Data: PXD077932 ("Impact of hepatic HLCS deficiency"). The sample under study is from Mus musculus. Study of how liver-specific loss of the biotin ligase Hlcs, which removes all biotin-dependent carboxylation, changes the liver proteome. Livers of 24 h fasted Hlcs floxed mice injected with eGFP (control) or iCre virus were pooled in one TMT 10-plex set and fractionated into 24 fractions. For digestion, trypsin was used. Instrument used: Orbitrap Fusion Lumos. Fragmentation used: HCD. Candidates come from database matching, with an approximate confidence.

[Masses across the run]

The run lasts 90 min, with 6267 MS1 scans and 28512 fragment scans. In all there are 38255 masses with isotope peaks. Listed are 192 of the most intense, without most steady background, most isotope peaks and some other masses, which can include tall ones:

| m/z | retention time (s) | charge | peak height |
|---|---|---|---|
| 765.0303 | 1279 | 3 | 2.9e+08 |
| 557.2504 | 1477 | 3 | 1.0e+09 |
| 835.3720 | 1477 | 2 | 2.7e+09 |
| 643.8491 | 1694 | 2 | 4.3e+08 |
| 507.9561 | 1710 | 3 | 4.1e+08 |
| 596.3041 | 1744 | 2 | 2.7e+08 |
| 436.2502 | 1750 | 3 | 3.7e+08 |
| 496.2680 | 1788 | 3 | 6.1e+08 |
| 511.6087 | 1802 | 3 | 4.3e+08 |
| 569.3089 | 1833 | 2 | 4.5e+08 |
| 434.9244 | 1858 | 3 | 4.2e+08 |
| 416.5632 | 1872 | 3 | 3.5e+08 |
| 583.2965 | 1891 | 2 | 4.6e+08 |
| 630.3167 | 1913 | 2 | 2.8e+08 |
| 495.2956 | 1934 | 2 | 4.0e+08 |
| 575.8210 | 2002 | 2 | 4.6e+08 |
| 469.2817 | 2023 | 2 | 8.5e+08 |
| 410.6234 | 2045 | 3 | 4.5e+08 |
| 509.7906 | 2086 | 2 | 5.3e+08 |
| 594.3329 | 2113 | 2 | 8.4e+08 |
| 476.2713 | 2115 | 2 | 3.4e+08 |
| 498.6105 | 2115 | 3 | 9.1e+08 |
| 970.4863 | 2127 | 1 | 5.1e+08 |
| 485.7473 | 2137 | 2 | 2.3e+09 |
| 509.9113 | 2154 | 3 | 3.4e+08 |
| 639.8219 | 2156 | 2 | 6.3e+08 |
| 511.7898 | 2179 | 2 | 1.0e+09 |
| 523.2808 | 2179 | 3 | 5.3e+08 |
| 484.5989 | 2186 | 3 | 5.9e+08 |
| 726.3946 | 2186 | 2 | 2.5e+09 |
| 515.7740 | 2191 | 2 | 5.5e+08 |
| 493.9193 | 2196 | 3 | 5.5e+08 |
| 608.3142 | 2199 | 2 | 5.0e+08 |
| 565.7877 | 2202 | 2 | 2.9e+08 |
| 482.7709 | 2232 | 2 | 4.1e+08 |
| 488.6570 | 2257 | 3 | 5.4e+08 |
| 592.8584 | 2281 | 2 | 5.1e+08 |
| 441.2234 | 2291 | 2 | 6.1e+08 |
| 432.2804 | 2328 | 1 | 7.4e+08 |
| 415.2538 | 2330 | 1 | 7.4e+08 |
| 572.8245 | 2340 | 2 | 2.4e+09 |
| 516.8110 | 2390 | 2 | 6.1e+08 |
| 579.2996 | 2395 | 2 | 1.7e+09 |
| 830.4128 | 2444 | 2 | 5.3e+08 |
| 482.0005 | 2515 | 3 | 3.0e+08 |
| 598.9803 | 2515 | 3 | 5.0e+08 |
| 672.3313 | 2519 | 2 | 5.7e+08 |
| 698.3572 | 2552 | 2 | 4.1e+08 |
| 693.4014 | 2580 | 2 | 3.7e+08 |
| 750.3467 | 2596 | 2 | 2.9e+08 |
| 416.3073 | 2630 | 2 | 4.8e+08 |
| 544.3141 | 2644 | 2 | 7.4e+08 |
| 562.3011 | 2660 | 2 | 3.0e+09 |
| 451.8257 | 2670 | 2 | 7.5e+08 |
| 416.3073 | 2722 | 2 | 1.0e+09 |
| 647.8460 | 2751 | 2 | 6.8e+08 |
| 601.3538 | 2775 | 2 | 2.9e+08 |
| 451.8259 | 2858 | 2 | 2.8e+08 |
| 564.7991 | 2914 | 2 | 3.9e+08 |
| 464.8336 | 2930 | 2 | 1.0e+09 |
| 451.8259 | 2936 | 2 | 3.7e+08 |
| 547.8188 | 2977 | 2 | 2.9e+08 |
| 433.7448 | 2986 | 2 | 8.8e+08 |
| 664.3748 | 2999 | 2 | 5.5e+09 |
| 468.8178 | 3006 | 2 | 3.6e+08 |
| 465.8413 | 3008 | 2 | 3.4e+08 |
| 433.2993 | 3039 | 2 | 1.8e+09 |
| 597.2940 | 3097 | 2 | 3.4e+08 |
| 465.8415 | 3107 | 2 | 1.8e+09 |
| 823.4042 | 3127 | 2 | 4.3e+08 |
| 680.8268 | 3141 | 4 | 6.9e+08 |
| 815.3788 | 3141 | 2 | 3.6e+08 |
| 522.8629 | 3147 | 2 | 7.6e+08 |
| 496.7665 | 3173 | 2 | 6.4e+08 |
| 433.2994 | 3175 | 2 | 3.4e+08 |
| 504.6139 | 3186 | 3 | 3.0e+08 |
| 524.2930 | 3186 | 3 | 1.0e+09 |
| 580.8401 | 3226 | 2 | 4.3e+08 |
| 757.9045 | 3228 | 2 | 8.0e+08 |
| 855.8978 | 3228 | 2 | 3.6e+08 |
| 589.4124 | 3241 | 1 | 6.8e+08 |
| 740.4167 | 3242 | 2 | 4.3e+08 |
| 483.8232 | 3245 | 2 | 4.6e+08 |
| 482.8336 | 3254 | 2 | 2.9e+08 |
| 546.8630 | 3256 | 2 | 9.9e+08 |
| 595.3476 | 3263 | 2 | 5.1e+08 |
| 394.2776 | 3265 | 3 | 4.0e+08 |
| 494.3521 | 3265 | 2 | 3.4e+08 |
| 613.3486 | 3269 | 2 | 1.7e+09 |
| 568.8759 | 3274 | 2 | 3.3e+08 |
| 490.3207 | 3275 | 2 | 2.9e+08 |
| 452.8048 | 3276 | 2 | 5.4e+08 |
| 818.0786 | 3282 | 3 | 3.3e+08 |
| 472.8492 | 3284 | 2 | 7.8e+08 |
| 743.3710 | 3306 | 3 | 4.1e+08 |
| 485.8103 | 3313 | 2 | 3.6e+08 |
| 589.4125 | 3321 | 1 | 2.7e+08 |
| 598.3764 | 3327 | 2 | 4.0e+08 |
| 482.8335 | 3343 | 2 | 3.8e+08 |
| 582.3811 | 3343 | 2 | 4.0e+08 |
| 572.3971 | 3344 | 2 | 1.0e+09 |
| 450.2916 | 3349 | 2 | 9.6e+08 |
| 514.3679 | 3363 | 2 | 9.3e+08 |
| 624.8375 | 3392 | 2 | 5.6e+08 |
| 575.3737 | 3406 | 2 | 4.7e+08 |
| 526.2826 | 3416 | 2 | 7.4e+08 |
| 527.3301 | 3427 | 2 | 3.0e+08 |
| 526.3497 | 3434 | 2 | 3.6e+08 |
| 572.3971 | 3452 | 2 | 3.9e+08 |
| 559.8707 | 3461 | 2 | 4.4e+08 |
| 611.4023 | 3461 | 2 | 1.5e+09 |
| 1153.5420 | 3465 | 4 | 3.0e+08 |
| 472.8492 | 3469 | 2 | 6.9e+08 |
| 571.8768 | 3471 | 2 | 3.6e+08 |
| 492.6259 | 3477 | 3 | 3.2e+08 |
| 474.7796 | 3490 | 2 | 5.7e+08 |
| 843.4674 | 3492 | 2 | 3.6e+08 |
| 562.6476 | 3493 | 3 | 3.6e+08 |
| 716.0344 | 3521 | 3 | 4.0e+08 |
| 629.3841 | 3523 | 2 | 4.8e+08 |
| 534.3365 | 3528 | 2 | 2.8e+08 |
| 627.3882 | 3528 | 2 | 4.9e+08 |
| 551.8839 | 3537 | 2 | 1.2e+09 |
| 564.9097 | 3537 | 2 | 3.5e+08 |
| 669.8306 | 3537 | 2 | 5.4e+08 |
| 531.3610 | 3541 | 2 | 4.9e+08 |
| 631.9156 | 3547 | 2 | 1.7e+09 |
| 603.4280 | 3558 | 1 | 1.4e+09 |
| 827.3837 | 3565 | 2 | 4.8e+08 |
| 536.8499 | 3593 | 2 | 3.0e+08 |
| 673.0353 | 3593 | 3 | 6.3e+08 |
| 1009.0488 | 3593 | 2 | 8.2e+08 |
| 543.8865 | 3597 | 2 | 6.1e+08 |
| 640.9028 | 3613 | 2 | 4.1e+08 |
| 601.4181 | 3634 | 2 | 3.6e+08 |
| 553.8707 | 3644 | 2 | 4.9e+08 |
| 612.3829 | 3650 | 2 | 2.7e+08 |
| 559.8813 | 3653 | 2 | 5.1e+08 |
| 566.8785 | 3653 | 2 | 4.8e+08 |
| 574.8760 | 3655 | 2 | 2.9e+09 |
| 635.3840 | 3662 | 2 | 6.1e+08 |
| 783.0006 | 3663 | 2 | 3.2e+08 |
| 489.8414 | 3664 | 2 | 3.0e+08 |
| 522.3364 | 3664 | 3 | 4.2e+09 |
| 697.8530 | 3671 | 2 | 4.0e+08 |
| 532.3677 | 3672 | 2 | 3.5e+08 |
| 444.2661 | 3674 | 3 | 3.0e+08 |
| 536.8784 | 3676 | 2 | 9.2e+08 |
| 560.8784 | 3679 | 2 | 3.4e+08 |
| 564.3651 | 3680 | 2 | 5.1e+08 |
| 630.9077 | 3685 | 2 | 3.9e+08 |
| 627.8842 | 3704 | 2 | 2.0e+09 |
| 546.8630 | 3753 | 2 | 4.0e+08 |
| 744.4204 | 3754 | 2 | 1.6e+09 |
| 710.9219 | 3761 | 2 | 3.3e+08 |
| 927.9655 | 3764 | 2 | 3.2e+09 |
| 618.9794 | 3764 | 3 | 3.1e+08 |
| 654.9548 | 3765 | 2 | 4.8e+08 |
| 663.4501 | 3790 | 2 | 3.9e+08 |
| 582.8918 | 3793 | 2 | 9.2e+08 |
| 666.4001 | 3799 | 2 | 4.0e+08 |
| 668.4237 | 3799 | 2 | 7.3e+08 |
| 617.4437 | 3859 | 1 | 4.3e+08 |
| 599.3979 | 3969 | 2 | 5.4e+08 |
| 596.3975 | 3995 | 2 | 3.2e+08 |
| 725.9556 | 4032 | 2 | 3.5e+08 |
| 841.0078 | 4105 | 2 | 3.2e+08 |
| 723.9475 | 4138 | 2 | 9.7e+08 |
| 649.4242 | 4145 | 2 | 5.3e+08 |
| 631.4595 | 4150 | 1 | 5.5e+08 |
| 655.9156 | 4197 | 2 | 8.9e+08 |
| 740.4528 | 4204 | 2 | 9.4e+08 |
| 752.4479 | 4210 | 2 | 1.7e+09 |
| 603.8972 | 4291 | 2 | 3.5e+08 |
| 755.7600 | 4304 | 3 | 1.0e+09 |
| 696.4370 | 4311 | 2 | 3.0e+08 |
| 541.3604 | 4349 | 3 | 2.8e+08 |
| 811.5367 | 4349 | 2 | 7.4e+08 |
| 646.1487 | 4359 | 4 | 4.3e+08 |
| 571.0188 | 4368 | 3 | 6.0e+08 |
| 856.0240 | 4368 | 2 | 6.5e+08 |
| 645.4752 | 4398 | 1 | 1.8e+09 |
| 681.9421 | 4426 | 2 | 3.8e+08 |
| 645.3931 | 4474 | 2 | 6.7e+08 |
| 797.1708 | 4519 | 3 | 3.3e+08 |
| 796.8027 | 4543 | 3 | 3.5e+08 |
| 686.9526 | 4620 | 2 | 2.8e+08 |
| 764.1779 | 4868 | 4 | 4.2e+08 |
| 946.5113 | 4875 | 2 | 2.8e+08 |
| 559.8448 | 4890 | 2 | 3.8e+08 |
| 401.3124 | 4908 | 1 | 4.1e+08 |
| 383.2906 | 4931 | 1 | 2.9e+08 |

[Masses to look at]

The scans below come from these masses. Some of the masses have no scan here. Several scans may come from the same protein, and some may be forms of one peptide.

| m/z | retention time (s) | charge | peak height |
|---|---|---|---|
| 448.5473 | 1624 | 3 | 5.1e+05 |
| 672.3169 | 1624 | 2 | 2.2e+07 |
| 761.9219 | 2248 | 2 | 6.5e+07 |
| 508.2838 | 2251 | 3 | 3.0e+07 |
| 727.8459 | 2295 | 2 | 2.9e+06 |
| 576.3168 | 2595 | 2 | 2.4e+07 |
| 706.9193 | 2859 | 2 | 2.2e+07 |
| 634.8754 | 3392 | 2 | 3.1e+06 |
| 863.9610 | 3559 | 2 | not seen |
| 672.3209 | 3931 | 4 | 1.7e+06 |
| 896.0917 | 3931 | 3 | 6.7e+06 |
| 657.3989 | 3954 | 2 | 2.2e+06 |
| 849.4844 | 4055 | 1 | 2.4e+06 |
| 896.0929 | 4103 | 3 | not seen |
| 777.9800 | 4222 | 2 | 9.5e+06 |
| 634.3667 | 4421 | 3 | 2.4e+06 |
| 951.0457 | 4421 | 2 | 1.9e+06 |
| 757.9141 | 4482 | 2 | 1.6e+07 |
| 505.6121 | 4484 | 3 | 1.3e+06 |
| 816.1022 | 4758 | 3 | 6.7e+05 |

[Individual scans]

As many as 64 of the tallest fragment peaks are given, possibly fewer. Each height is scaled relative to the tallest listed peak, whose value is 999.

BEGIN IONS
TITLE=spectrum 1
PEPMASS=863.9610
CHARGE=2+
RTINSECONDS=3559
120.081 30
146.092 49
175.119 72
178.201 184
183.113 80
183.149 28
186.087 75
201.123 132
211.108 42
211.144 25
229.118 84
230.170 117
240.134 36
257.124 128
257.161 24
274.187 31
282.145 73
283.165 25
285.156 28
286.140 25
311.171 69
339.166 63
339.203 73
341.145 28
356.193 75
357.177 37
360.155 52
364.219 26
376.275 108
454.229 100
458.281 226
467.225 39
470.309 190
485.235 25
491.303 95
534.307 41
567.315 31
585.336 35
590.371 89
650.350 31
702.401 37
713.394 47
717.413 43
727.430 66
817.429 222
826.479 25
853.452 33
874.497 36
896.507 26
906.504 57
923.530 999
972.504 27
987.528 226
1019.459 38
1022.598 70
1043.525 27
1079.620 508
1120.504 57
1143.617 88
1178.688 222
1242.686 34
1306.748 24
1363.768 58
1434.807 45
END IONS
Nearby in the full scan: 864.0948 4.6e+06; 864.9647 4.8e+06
Annotated peaks:
175.119	y1+
201.123	a2+
211.108	b2-H2O+
229.118	b2+
257.161	y2-NH3+
274.187	y2+
282.145	b3-H2O+
339.166	b4-H2O+
357.177	b4+
467.225	b5-H2O+
470.309	y4-CH4SO+
485.235	b5+
534.307	y4+
585.336	y5-CH4SO+
713.394	y6-CH4SO+
826.479	y7-CH4SO+
923.530	y8-CH4SO+
987.528	y8+
1022.598	y9-CH4SO+
1079.620	y10-CH4SO+
1143.617	y10+
1178.688	y11-CH4SO+
1242.686	y11+
1306.748	y12-CH4SO+
1363.768	y13-CH4SO+
1434.807	y14-CH4SO+
Likeliest peptide: EVAGQVGVPLQDLM(ox)VR, probability 99%
From: Aspartyl aminopeptidase (Dnpep, Q9Z2W0)

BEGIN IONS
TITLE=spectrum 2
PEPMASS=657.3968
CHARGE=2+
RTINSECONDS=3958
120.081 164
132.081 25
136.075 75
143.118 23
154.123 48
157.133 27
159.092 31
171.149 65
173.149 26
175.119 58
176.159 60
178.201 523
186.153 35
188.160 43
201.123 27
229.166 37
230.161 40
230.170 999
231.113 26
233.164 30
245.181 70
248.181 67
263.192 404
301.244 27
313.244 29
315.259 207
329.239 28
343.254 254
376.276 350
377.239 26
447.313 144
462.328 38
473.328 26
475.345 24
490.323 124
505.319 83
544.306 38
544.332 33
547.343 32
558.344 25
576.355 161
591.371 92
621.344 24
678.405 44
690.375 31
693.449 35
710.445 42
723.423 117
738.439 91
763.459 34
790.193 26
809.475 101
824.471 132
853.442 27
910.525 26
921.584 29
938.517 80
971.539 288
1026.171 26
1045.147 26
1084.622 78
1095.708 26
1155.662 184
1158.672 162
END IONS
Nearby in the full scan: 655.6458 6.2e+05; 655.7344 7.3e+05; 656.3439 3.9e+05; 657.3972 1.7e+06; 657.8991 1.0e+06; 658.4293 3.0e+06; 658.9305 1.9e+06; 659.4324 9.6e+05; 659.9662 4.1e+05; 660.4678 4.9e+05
Annotated peaks:
120.081	immonium F
230.170	cleaved tag
315.259	a1+
343.254	b1+
376.276	y1+
462.328	a2+
490.323	b2+
505.319	y2+
558.344	y3-H2O+
576.355	y3+
591.371	b3+
710.445	a4+
723.423	y4+
738.439	b4+
809.475	b5+
824.471	y5+
910.525	a6+
938.517	b6+
971.539	y6+
Likeliest peptide: (tmt)-IFTFAEK(tmt), probability 99%
From: Tyrosine--tRNA ligase, cytoplasmic (Yars1, Q91WQ3)

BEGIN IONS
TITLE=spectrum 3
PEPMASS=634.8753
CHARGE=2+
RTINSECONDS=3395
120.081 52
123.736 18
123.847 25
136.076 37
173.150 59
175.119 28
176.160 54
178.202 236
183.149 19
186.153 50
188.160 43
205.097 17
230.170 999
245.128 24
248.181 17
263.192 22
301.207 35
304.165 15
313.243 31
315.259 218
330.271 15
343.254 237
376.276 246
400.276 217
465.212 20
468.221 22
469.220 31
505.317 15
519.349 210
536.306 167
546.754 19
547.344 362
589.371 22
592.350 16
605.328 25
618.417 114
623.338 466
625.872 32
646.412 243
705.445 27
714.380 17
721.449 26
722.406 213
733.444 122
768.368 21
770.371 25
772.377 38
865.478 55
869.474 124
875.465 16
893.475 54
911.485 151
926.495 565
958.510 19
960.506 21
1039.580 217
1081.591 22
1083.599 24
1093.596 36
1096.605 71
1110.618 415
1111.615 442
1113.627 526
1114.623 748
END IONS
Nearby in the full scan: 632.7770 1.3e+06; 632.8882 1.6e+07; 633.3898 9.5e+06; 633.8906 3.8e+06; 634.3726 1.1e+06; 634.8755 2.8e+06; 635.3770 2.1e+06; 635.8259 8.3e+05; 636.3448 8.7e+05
Annotated peaks:
120.081	immonium F
205.097	int GF
230.170	cleaved tag
304.165	int GFV
315.259	a1+
343.254	b1+
376.276	y1+
400.276	b2+
519.349	a3+
536.306	y2+
547.344	b3+
605.328	y3-H2O+
618.417	a4+
623.338	y3+
625.872	parent-H2O++
646.412	b4+
705.445	a5+
722.406	y4+
733.444	b5+
865.478	a6+
869.474	y5+
875.465	b6-H2O+
893.475	b6+
926.495	y6+
Likeliest peptide: (tmt)-LGFVSC(cam)K(tmt), probability 99%
From: Tyrosine--tRNA ligase, cytoplasmic (Yars1, Q91WQ3)

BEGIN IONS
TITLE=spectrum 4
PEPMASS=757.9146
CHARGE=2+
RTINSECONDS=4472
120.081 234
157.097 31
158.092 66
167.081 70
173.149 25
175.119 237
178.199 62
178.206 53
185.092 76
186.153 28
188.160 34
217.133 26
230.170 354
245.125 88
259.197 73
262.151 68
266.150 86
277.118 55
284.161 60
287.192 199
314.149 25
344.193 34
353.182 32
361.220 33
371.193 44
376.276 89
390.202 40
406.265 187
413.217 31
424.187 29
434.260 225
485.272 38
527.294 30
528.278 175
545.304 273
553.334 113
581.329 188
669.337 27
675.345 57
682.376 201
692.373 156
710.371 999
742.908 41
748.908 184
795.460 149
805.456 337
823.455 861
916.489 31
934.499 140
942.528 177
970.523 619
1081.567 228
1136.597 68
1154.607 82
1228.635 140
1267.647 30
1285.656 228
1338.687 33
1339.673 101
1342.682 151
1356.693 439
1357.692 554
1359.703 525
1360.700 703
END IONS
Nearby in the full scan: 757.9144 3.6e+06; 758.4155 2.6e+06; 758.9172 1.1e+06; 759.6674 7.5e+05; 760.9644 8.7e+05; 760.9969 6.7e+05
Annotated peaks:
120.081	immonium F
157.097	int PS-CO
158.092	y1-NH3+
167.081	int PS-H2O
175.119	y1+
185.092	int PS
230.170	cleaved tag
245.125	y2-NH3+
259.197	a1+
262.151	y2+
266.150	int PSV-H2O
277.118	int FE
284.161	int PSV
287.192	b1+
344.193	y3-NH3+
361.220	y3+
371.193	int PSVS
390.202	int FEL
406.265	a2+
424.187	int FFE
434.260	b2+
527.294	y5-H2O+
528.278	y5-NH3+
545.304	y5+
553.334	a3+
581.329	b3+
675.345	y6-NH3+
682.376	a4+
692.373	y6+
710.371	b4+
748.908	parent-H2O++
795.460	a5+
805.456	y7+
823.455	b5+
916.489	y8-H2O+
934.499	y8+
942.528	a6+
970.523	b6+
1081.567	y9+
1136.597	b8-H2O+
1154.607	b8+
1228.635	y10+
Likeliest peptide: (tmt)-GFFELFPSVSR, probability 99%
From: Aspartyl aminopeptidase (Dnpep, Q9Z2W0)

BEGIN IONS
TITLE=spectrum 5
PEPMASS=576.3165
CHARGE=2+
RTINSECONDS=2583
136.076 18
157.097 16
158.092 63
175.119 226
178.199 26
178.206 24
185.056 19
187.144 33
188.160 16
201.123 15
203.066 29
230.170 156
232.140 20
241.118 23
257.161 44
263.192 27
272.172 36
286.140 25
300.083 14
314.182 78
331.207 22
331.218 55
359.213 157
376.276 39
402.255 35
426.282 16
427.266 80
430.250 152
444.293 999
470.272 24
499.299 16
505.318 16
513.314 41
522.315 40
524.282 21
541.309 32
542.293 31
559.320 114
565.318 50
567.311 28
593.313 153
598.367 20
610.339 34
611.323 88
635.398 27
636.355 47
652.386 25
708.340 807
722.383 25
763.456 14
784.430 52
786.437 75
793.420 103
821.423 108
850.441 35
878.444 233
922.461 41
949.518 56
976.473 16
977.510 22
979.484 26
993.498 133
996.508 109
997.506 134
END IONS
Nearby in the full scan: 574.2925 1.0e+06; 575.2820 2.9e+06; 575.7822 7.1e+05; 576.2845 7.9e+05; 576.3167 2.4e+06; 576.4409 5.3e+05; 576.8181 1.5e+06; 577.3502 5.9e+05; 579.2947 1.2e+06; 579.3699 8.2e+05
Annotated peaks:
136.076	immonium Y
158.092	y1-NH3+
175.119	y1+
230.170	cleaved tag
257.161	y2-NH3+
314.182	y3-NH3+
331.207	y3+
331.218	a1+
359.213	b1+
567.311	parent-H2O++
793.420	y7+
821.423	b5+
878.444	b6+
949.518	a7+
977.510	b7+
Likeliest peptide: (tmt)-EVEAYGVR, probability 95%
From: Mast cell protease-11 (Prss34, Q80UR4)

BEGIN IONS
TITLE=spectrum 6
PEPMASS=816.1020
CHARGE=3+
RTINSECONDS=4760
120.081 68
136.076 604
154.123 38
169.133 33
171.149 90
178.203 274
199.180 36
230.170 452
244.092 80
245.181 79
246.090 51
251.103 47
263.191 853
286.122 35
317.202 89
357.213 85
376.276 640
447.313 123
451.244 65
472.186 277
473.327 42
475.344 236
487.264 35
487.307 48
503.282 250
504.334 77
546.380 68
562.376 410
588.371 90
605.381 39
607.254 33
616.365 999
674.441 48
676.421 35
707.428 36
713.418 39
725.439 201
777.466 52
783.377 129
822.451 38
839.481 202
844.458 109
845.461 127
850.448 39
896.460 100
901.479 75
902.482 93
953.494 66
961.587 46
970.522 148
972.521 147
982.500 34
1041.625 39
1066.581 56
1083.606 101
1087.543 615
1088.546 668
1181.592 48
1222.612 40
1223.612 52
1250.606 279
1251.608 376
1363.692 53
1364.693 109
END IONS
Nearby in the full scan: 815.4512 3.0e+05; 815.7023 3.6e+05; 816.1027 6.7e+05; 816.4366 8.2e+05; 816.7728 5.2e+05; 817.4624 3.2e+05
Annotated peaks:
136.076	immonium Y
230.170	cleaved tag
244.092	int GAD
246.090	int MN
251.103	int YS
286.122	int PMG
317.202	b1+
376.276	y1+
472.186	int PMGAD
475.344	y2+
503.282	b2+
562.376	y3+
588.371	a3+
616.365	b3+
707.428	y4-H2O+
713.418	b4+
725.439	y4+
822.451	y5-NH3+
839.481	y5+
844.458	b5+
901.479	b6+
953.494	y6-NH3+
970.522	y6+
972.521	b7+
1066.581	y7-NH3+
1083.606	y7+
1087.543	b8+
1088.546	b8+ iso1
1222.612	a9+
1223.612	a9+ iso1
1250.606	b9+
1251.608	b9+ iso1
1363.692	b10+
Likeliest peptide: (tmt)-SWLPMGADYIIMNYSVK(tmt), probability 99%
From: START domain-containing protein 10 (Stard10, Q9JMD3)

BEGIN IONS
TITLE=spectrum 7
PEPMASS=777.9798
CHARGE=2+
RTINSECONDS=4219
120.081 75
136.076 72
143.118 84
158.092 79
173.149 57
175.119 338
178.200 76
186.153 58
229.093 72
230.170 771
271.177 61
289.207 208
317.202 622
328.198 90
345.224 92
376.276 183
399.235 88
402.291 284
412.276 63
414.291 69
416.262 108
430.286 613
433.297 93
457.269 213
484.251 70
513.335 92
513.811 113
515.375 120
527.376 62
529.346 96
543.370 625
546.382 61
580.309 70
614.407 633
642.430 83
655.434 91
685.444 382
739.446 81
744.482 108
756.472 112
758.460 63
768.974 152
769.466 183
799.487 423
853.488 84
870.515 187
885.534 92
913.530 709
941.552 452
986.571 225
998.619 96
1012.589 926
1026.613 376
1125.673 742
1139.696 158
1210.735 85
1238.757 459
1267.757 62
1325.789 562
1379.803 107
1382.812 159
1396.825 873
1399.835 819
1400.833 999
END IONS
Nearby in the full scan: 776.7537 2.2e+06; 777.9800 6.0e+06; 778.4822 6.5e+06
Annotated peaks:
158.092	y1-NH3+
175.119	y1+
229.093	int NN
230.170	cleaved tag
271.177	y2-NH3+
289.207	a1+
317.202	b1+
328.198	y3-NH3+
345.224	y3+
399.235	y4-NH3+
402.291	a2+
412.276	b2-H2O+
416.262	y4+
430.286	b2+
515.375	a3+
529.346	y5+
543.370	b3+
614.407	b4+
642.430	y6+
685.444	b5+
739.446	y7-NH3+
756.472	y7+
768.974	parent-H2O++
769.466	parent-NH3++
799.487	b6+
853.488	y8-NH3+
870.515	y8+
885.534	a7+
913.530	b7+
941.552	y9+
998.619	a8+
1012.589	y10+
1026.613	b8+
1125.673	y11+
1139.696	b9+
1210.735	b10+
1238.757	y12+
1267.757	b11+
Likeliest peptide: (tmt)-SLLAANNLLAGLR, probability 99%
From: Glyoxylate reductase/hydroxypyruvate reductase (Grhpr, Q91Z53)

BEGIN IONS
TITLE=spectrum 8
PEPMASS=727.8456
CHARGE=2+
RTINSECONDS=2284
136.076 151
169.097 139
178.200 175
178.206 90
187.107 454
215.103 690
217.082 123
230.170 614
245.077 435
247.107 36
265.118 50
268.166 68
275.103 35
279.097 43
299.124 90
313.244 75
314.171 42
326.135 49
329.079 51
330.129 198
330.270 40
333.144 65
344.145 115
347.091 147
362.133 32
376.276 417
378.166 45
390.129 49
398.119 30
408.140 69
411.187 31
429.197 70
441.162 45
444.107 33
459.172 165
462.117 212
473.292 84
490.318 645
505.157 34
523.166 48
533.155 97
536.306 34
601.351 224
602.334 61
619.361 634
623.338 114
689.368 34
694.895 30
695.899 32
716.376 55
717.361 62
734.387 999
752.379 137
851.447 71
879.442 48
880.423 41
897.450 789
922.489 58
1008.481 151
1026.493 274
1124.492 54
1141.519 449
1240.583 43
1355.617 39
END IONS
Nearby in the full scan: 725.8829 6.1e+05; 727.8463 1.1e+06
Annotated peaks:
136.076	immonium Y
187.107	a2+
215.103	b2+
217.082	int DE-CO
230.170	cleaved tag
245.077	int DE
279.097	int YD
314.171	b3+
326.135	int VDE-H2O
330.129	int DVD
344.145	int VDE
376.276	y1+
390.129	int DEY-H2O
408.140	int DEY
411.187	b4-H2O+
429.197	b4+
459.172	int DVDE
473.292	y2-NH3+
490.318	y2+
523.166	int DEYD
601.351	y3-H2O+
602.334	y3-NH3+
619.361	y3+
716.376	y4-H2O+
717.361	y4-NH3+
734.387	y4+
879.442	y5-H2O+
880.423	y5-NH3+
897.450	y5+
1008.481	y6-H2O+
1026.493	y6+
1124.492	y7-NH3+
1141.519	y7+
1240.583	y8+
1355.617	y9+
Likeliest peptide: VDVDEYDENK(tmt), probability 99%
From: Actin-related protein 2/3 complex subunit 5 (Arpc5, Q9CPW4)

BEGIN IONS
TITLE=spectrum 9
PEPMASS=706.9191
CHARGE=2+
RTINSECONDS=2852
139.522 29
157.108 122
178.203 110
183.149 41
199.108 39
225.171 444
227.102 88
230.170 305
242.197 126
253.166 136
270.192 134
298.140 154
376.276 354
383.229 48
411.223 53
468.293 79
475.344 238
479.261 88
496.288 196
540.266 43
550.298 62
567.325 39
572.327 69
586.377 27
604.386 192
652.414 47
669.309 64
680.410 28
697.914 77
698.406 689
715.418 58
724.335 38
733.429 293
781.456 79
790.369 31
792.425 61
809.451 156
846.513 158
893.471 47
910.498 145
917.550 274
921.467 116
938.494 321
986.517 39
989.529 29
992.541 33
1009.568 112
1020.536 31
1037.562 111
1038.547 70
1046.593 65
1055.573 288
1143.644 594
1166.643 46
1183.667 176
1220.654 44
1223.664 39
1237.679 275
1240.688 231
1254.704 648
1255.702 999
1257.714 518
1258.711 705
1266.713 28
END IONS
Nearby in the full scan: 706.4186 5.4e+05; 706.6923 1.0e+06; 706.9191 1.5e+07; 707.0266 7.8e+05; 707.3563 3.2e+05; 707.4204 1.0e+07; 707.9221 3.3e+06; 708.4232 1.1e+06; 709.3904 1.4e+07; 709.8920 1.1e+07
Annotated peaks:
199.108	int PE-CO
227.102	int PE
230.170	cleaved tag
242.197	a2+
253.166	b2-NH3+
270.192	b2+
298.140	int PEA
376.276	y1+
411.223	int LPEA
468.293	a4+
475.344	y2+
479.261	b4-NH3+
496.288	b4+
540.266	int PEAIE
550.298	b5-NH3+
567.325	b5+
572.327	y8++
586.377	y3-H2O+
604.386	y3+
652.414	a6+
669.309	int PEAIEE
680.410	b6+
697.914	parent-H2O++
698.406	parent-NH3++
715.418	y4-H2O+
733.429	y4+
781.456	a7+
792.425	b7-NH3+
809.451	b7+
846.513	y5+
910.498	a8+
917.550	y6+
921.467	b8-NH3+
938.494	b8+
1009.568	a9+
1020.536	b9-NH3+
1037.562	b9+
1046.593	y7+
1143.644	y8+
Likeliest peptide: RLPEAIEEVK(tmt), probability 99%
From: Glyoxylate reductase/hydroxypyruvate reductase (Grhpr, Q91Z53)

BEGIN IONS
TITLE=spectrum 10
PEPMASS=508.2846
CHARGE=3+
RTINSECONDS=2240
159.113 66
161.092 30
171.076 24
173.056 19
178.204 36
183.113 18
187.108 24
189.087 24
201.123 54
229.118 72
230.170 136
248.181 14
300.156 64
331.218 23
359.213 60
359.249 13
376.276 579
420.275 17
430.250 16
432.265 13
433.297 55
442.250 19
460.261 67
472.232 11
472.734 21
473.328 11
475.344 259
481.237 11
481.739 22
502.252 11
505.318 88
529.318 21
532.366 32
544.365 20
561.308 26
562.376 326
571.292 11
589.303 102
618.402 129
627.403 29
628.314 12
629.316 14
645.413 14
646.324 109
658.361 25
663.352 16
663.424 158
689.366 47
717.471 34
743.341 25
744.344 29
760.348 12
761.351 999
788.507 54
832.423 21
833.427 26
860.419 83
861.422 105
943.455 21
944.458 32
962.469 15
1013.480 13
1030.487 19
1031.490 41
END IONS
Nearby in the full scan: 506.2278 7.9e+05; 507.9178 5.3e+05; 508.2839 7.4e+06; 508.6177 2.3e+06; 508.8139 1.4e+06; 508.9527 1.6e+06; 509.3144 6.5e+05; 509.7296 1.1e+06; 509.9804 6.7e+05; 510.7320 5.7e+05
Annotated peaks:
159.113	int SV-CO
161.092	int TS-CO
171.076	int TS-H2O
173.056	int GD
183.113	int VT-H2O
187.108	int SV
189.087	int TS
201.123	int VT
230.170	cleaved tag
331.218	a1+
359.213	b1+
359.249	y1-NH3+
376.276	y1+
432.265	a2+
442.250	b2-H2O+
460.261	b2+
475.344	y2+
544.365	y3-H2O+
561.308	a3+
562.376	y3+
571.292	b3-H2O+
589.303	b3+
628.314	b4-H2O+
645.413	y4-H2O+
646.324	b4+
663.424	y4+
743.341	b5-H2O+
761.351	b5+
832.423	a6+
860.419	b6+
943.455	b7-H2O+
1030.487	b8-H2O+
Likeliest peptide: (tmt)-ETEGDVTSVK(tmt), probability 99%
From: T-complex protein 1 subunit theta (Cct8, P42932)

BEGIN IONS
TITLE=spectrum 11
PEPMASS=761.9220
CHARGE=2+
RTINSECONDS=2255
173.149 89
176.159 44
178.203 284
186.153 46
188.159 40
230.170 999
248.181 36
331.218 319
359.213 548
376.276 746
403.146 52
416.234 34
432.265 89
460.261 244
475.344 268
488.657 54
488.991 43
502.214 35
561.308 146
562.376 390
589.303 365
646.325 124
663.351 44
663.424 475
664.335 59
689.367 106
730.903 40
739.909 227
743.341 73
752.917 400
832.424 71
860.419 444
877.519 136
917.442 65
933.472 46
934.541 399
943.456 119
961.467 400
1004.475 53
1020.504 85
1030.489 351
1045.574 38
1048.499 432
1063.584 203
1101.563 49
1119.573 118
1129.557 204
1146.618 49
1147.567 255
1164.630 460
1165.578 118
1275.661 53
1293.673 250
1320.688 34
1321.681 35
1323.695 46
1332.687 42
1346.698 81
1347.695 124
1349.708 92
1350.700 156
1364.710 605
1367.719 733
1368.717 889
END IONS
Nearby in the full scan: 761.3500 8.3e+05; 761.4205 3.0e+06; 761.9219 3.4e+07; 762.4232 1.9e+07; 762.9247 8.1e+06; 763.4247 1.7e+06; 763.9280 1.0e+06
Same neutral mass as scan 10, at another charge and at about the same time. Recurring here: scan 10's b2+, b3+, b4+, b6+, y1+, y2+, y3+ and y4+.
Annotated peaks:
230.170	cleaved tag
331.218	a1+
359.213	b1+
376.276	y1+
403.146	int TEGD
432.265	a2+
460.261	b2+
475.344	y2+
561.308	a3+
562.376	y3+
589.303	b3+
646.325	b4+
663.424	y4+
743.341	b5-H2O+
752.917	parent-H2O++
832.424	a6+
860.419	b6+
877.519	y6+
933.472	a7+
934.541	y7+
943.456	b7-H2O+
961.467	b7+
1020.504	a8+
1030.489	b8-H2O+
1045.574	y8-H2O+
1048.499	b8+
1063.584	y8+
1119.573	a9+
1129.557	b9-H2O+
1146.618	y9-H2O+
1147.567	b9+
1164.630	y9+
Likeliest peptide: (tmt)-ETEGDVTSVK(tmt), probability 99%
From: T-complex protein 1 subunit theta (Cct8, P42932)

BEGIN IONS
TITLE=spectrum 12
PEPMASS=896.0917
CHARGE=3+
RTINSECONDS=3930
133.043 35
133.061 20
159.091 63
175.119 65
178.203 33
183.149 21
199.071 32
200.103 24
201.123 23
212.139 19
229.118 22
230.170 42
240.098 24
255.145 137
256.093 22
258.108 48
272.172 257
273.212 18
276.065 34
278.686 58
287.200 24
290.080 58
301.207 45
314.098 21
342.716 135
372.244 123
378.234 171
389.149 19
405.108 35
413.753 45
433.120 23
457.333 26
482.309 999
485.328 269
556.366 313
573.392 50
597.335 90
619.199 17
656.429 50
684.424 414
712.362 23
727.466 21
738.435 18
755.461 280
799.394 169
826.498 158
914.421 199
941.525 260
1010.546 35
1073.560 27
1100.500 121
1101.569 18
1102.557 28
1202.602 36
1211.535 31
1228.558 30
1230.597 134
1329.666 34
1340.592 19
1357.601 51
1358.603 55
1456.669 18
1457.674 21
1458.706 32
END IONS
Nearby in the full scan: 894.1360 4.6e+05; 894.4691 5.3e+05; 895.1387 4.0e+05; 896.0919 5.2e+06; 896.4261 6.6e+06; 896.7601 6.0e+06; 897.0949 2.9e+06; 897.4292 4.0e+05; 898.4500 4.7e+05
Annotated peaks:
133.043	immonium C(cam)
159.091	immonium W
175.119	y1+
200.103	int AQ
201.123	int EV-CO
229.118	int EV
230.170	cleaved tag
240.098	int EQ-H2O
255.145	y2-NH3+
258.108	int EQ
272.172	y2+
273.212	a1+
276.065	int DC(cam)
290.080	int C(cam)E
301.207	b1+
372.244	b2+
389.149	int C(cam)EV
405.108	int DC(cam)E
433.120	int N(deam)SDD
457.333	a3+
482.309	y4+
485.328	b3+
556.366	b4+
597.335	y5+
656.429	a5+
684.424	b5+
712.362	y6+
727.466	a6+
738.435	b6-NH3+
755.461	b6+
799.394	y7+
826.498	b7+
914.421	y8+
941.525	b8+
1100.500	y9+
1202.602	a10+
1211.535	y10-NH3+
1228.558	y10+
1230.597	b10+
1329.666	b11+
1357.601	y11+
1358.603	y11+ iso1
1456.669	y12+
1457.674	y12+ iso1
1458.706	b12+
Likeliest peptide: (tmt)-AALAQAADC(cam)EVEQWN(deam)SDDPIPR, probability 99%
From: Glyoxylate reductase/hydroxypyruvate reductase (Grhpr, Q91Z53)

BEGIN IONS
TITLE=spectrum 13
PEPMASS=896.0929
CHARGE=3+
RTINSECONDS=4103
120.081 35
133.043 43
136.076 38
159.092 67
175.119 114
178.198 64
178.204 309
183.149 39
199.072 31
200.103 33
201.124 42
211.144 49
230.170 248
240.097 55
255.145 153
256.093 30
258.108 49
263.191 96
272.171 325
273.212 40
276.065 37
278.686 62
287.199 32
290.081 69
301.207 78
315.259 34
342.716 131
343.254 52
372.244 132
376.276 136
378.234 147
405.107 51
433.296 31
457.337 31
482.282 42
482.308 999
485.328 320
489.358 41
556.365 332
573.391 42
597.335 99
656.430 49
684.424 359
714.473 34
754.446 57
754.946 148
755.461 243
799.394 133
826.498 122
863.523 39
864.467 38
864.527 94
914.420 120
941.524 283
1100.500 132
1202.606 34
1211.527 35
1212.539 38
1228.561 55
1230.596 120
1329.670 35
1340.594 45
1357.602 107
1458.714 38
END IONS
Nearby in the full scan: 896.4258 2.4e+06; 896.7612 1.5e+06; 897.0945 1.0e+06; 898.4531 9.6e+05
The same precursor as scan 12, but 3 min later. The peaks in common include scan 12's y2+, y4+, y5+, y7+, y8+, y9+, y10+ and y11+.
Annotated peaks:
133.043	immonium C(cam)
159.092	immonium W
175.119	y1+
183.149	int PI-CO
200.103	int AQ
211.144	int PI
230.170	cleaved tag
240.097	int EQ-H2O
255.145	y2-NH3+
258.108	int EQ
272.171	y2+
273.212	a1+
276.065	int DC(cam)
290.081	int C(cam)E
301.207	b1+
372.244	b2+
405.107	int DC(cam)E
457.337	a3+
482.308	y4+
485.328	b3+
556.365	b4+
597.335	y5+
656.430	a5+
684.424	b5+
755.461	b6+
799.394	y7+
826.498	b7+
914.420	y8+
941.524	b8+
1100.500	y9+
1202.606	a10+
1211.527	y10-NH3+
1212.539	y10-NH3+ iso1
1228.561	y10+
1230.596	b10+
1329.670	b11+
1357.602	y11+
1458.714	b12+
Likeliest peptide: (tmt)-AALAQAADC(cam)EVEQWN(deam)SDDPIPR, probability 99%
From: Glyoxylate reductase/hydroxypyruvate reductase (Grhpr, Q91Z53)

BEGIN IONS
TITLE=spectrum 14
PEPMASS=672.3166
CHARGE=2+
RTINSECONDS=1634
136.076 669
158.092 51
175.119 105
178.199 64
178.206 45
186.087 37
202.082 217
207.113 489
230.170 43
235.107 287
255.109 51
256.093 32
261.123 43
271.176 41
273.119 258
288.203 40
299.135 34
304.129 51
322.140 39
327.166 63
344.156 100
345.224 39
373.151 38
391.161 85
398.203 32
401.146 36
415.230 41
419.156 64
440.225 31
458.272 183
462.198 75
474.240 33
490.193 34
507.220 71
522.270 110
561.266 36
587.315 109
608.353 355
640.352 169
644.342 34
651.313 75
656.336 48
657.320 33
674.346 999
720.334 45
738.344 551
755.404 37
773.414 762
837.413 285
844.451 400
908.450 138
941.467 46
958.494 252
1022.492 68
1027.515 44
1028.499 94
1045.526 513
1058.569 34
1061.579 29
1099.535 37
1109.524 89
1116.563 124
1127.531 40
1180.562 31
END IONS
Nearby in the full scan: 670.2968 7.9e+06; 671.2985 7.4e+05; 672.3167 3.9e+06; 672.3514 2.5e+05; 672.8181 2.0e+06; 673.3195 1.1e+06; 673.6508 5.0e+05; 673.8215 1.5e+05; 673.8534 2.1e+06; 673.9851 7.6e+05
Annotated peaks:
136.076	immonium Y
158.092	y1-NH3+
175.119	y1+
207.113	a2+
235.107	b2+
255.109	int ASN-H2O
271.176	y2-NH3+
273.119	int ASN
288.203	y2+
304.129	b3-H2O+
322.140	b3+
344.156	int ASNA
419.156	b4-NH3+
458.272	y4-CH4SO+
490.193	b5-NH3+
507.220	b5+
522.270	y4+
587.315	y5-CH4SO+
651.313	y5+
674.346	y6-CH4SO+
720.334	y6-H2O+
738.344	y6+
773.414	y7-CH4SO+
837.413	y7+
844.451	y8-CH4SO+
908.450	y8+
958.494	y9-CH4SO+
1022.492	y9+
1045.526	y10-CH4SO+
1109.524	y10+
1116.563	y11-CH4SO+
1180.562	y11+
Likeliest peptide: YASNAVSESM(ox)IR, probability 99%
From: Aspartyl aminopeptidase (Dnpep, Q9Z2W0)

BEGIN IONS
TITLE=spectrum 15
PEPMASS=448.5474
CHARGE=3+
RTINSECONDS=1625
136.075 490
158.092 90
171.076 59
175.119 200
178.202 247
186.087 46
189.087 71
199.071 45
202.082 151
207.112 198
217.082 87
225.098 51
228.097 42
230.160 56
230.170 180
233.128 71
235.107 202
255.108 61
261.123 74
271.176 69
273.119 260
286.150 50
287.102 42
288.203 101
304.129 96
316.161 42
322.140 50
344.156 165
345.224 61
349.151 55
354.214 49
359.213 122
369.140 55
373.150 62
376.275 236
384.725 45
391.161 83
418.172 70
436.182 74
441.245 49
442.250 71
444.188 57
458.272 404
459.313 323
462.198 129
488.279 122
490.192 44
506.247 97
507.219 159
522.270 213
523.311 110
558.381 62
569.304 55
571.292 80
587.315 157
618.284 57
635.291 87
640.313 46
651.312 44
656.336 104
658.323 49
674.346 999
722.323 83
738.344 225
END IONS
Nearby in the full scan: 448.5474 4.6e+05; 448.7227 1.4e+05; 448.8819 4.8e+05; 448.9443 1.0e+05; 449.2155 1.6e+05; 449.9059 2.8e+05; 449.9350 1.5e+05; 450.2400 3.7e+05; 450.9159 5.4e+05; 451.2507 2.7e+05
The same neutral mass as scan 14, at another charge and at about the same time. The peaks in common include scan 14's b2+, b3+, b5+, y1+, y2+, y4+, y5+ and y6+.
Annotated peaks:
136.075	immonium Y
158.092	y1-NH3+
175.119	y1+
207.112	a2+
235.107	b2+
255.108	int ASN-H2O
271.176	y2-NH3+
273.119	int ASN
288.203	y2+
304.129	b3-H2O+
322.140	b3+
344.156	int ASNA
418.172	b4-H2O+
436.182	b4+
458.272	y4-CH4SO+
490.192	b5-NH3+
507.219	b5+
522.270	y4+
587.315	y5-CH4SO+
651.312	y5+
674.346	y6-CH4SO+
738.344	y6+
Likeliest peptide: YASNAVSESM(ox)IR, probability 99%
From: Aspartyl aminopeptidase (Dnpep, Q9Z2W0)

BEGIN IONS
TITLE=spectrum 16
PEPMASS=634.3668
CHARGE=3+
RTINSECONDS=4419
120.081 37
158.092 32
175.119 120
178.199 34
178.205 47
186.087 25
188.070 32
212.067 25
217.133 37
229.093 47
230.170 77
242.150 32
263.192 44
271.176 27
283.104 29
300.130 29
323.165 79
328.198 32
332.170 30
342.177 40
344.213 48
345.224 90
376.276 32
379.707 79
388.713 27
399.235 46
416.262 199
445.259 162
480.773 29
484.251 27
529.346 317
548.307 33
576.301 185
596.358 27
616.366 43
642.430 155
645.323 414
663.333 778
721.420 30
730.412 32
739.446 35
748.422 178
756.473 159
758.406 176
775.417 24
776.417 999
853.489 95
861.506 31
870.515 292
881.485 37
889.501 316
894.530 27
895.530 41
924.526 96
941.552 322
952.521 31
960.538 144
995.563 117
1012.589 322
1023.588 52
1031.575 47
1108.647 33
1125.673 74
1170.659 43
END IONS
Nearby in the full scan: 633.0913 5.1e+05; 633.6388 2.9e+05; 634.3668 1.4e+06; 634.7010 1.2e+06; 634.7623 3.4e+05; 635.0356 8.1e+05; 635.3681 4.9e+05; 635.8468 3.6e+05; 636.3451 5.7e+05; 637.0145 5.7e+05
Compared with scan 7, the neutral mass is about 346.13 Da heavier. The peaks in common include scan 7's y4+, y5+, y6+, y7+, y8+, y9+, y10+ and y11+. Shifted by that mass: scan 7's b1+ to 663.333 (b4+ here), b2+ to 776.417 (b5+ here), b3+ to 889.501 (b6+ here), b4+ to 960.538 (b7+ here), b5+ to 1031.575 (b8+ here).
Annotated peaks:
158.092	y1-NH3+
175.119	y1+
186.087	int AN
229.093	int NN
230.170	cleaved tag
242.150	int LAG
271.176	y2-NH3+
300.130	int ANN
328.198	y3-NH3+
342.177	int NNL
344.213	b1+
345.224	y3+
399.235	y4-NH3+
416.262	y4+
445.259	b2+
529.346	y5+
548.307	a3+
576.301	b3+
642.430	y6+
645.323	b4-H2O+
663.333	b4+
739.446	y7-NH3+
748.422	a5+
756.473	y7+
758.406	b5-H2O+
776.417	b5+
853.489	y8-NH3+
861.506	a6+
870.515	y8+
889.501	b6+
924.526	y9-NH3+
941.552	y9+
960.538	b7+
995.563	y10-NH3+
1012.589	y10+
1031.575	b8+
1108.647	y11-NH3+
1125.673	y11+
Likeliest peptide: (tmt)-NTMSLLAANNLLAGLR, probability 99%
From: Glyoxylate reductase/hydroxypyruvate reductase (Grhpr, Q91Z53)

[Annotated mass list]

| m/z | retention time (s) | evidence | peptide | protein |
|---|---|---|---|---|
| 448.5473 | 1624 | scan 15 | YASNAVSESM(ox)IR | Dnpep |
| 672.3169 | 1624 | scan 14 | YASNAVSESM(ox)IR | Dnpep |
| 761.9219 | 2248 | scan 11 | (tmt)-ETEGDVTSVK(tmt) | Cct8 |
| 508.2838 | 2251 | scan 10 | (tmt)-ETEGDVTSVK(tmt) | Cct8 |
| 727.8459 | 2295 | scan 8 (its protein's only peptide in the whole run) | VDVDEYDENK(tmt) | Arpc5 (rests on one peptide) |
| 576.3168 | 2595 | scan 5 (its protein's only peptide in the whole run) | (tmt)-EVEAYGVR | Prss34 (rests on one peptide) |
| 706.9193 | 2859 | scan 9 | RLPEAIEEVK(tmt) | Grhpr |
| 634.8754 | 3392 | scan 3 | (tmt)-LGFVSC(cam)K(tmt) | Yars1 |
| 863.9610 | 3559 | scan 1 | EVAGQVGVPLQDLM(ox)VR | Dnpep |
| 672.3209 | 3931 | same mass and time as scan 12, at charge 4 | (tmt)-AALAQAADC(cam)EVEQWN(deam)SDDPIPR | Grhpr |
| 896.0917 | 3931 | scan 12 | (tmt)-AALAQAADC(cam)EVEQWN(deam)SDDPIPR | Grhpr |
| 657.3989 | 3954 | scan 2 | (tmt)-IFTFAEK(tmt) | Yars1 |
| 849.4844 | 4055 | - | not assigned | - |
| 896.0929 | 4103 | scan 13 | (tmt)-AALAQAADC(cam)EVEQWN(deam)SDDPIPR | Grhpr |
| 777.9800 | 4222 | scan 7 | (tmt)-SLLAANNLLAGLR | Grhpr |
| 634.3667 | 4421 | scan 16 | (tmt)-NTMSLLAANNLLAGLR | Grhpr |
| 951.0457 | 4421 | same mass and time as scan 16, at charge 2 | (tmt)-NTMSLLAANNLLAGLR | Grhpr |
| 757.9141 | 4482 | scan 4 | (tmt)-GFFELFPSVSR | Dnpep |
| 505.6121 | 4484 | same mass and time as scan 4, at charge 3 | (tmt)-GFFELFPSVSR | Dnpep |
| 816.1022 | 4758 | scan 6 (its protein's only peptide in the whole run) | (tmt)-SWLPMGADYIIMNYSVK(tmt) | Stard10 (rests on one peptide) |

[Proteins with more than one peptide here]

- Scans 1, 4, 14 and 15: 3 peptides of Aspartyl aminopeptidase (Dnpep, Q9Z2W0). These scans cover residues 379-406 and 458-468 of its 473 residues.
- Scans 2 and 3: 2 peptides of Tyrosine--tRNA ligase, cytoplasmic (Yars1, Q91WQ3). These scans cover residues 191-197 and 514-520 of its 528 residues.
- Scans 7, 9, 12, 13 and 16: 4 peptides of Glyoxylate reductase/hydroxypyruvate reductase (Grhpr, Q91Z53). These scans cover residues 21-42, 125-134 and 303-318 of its 328 residues.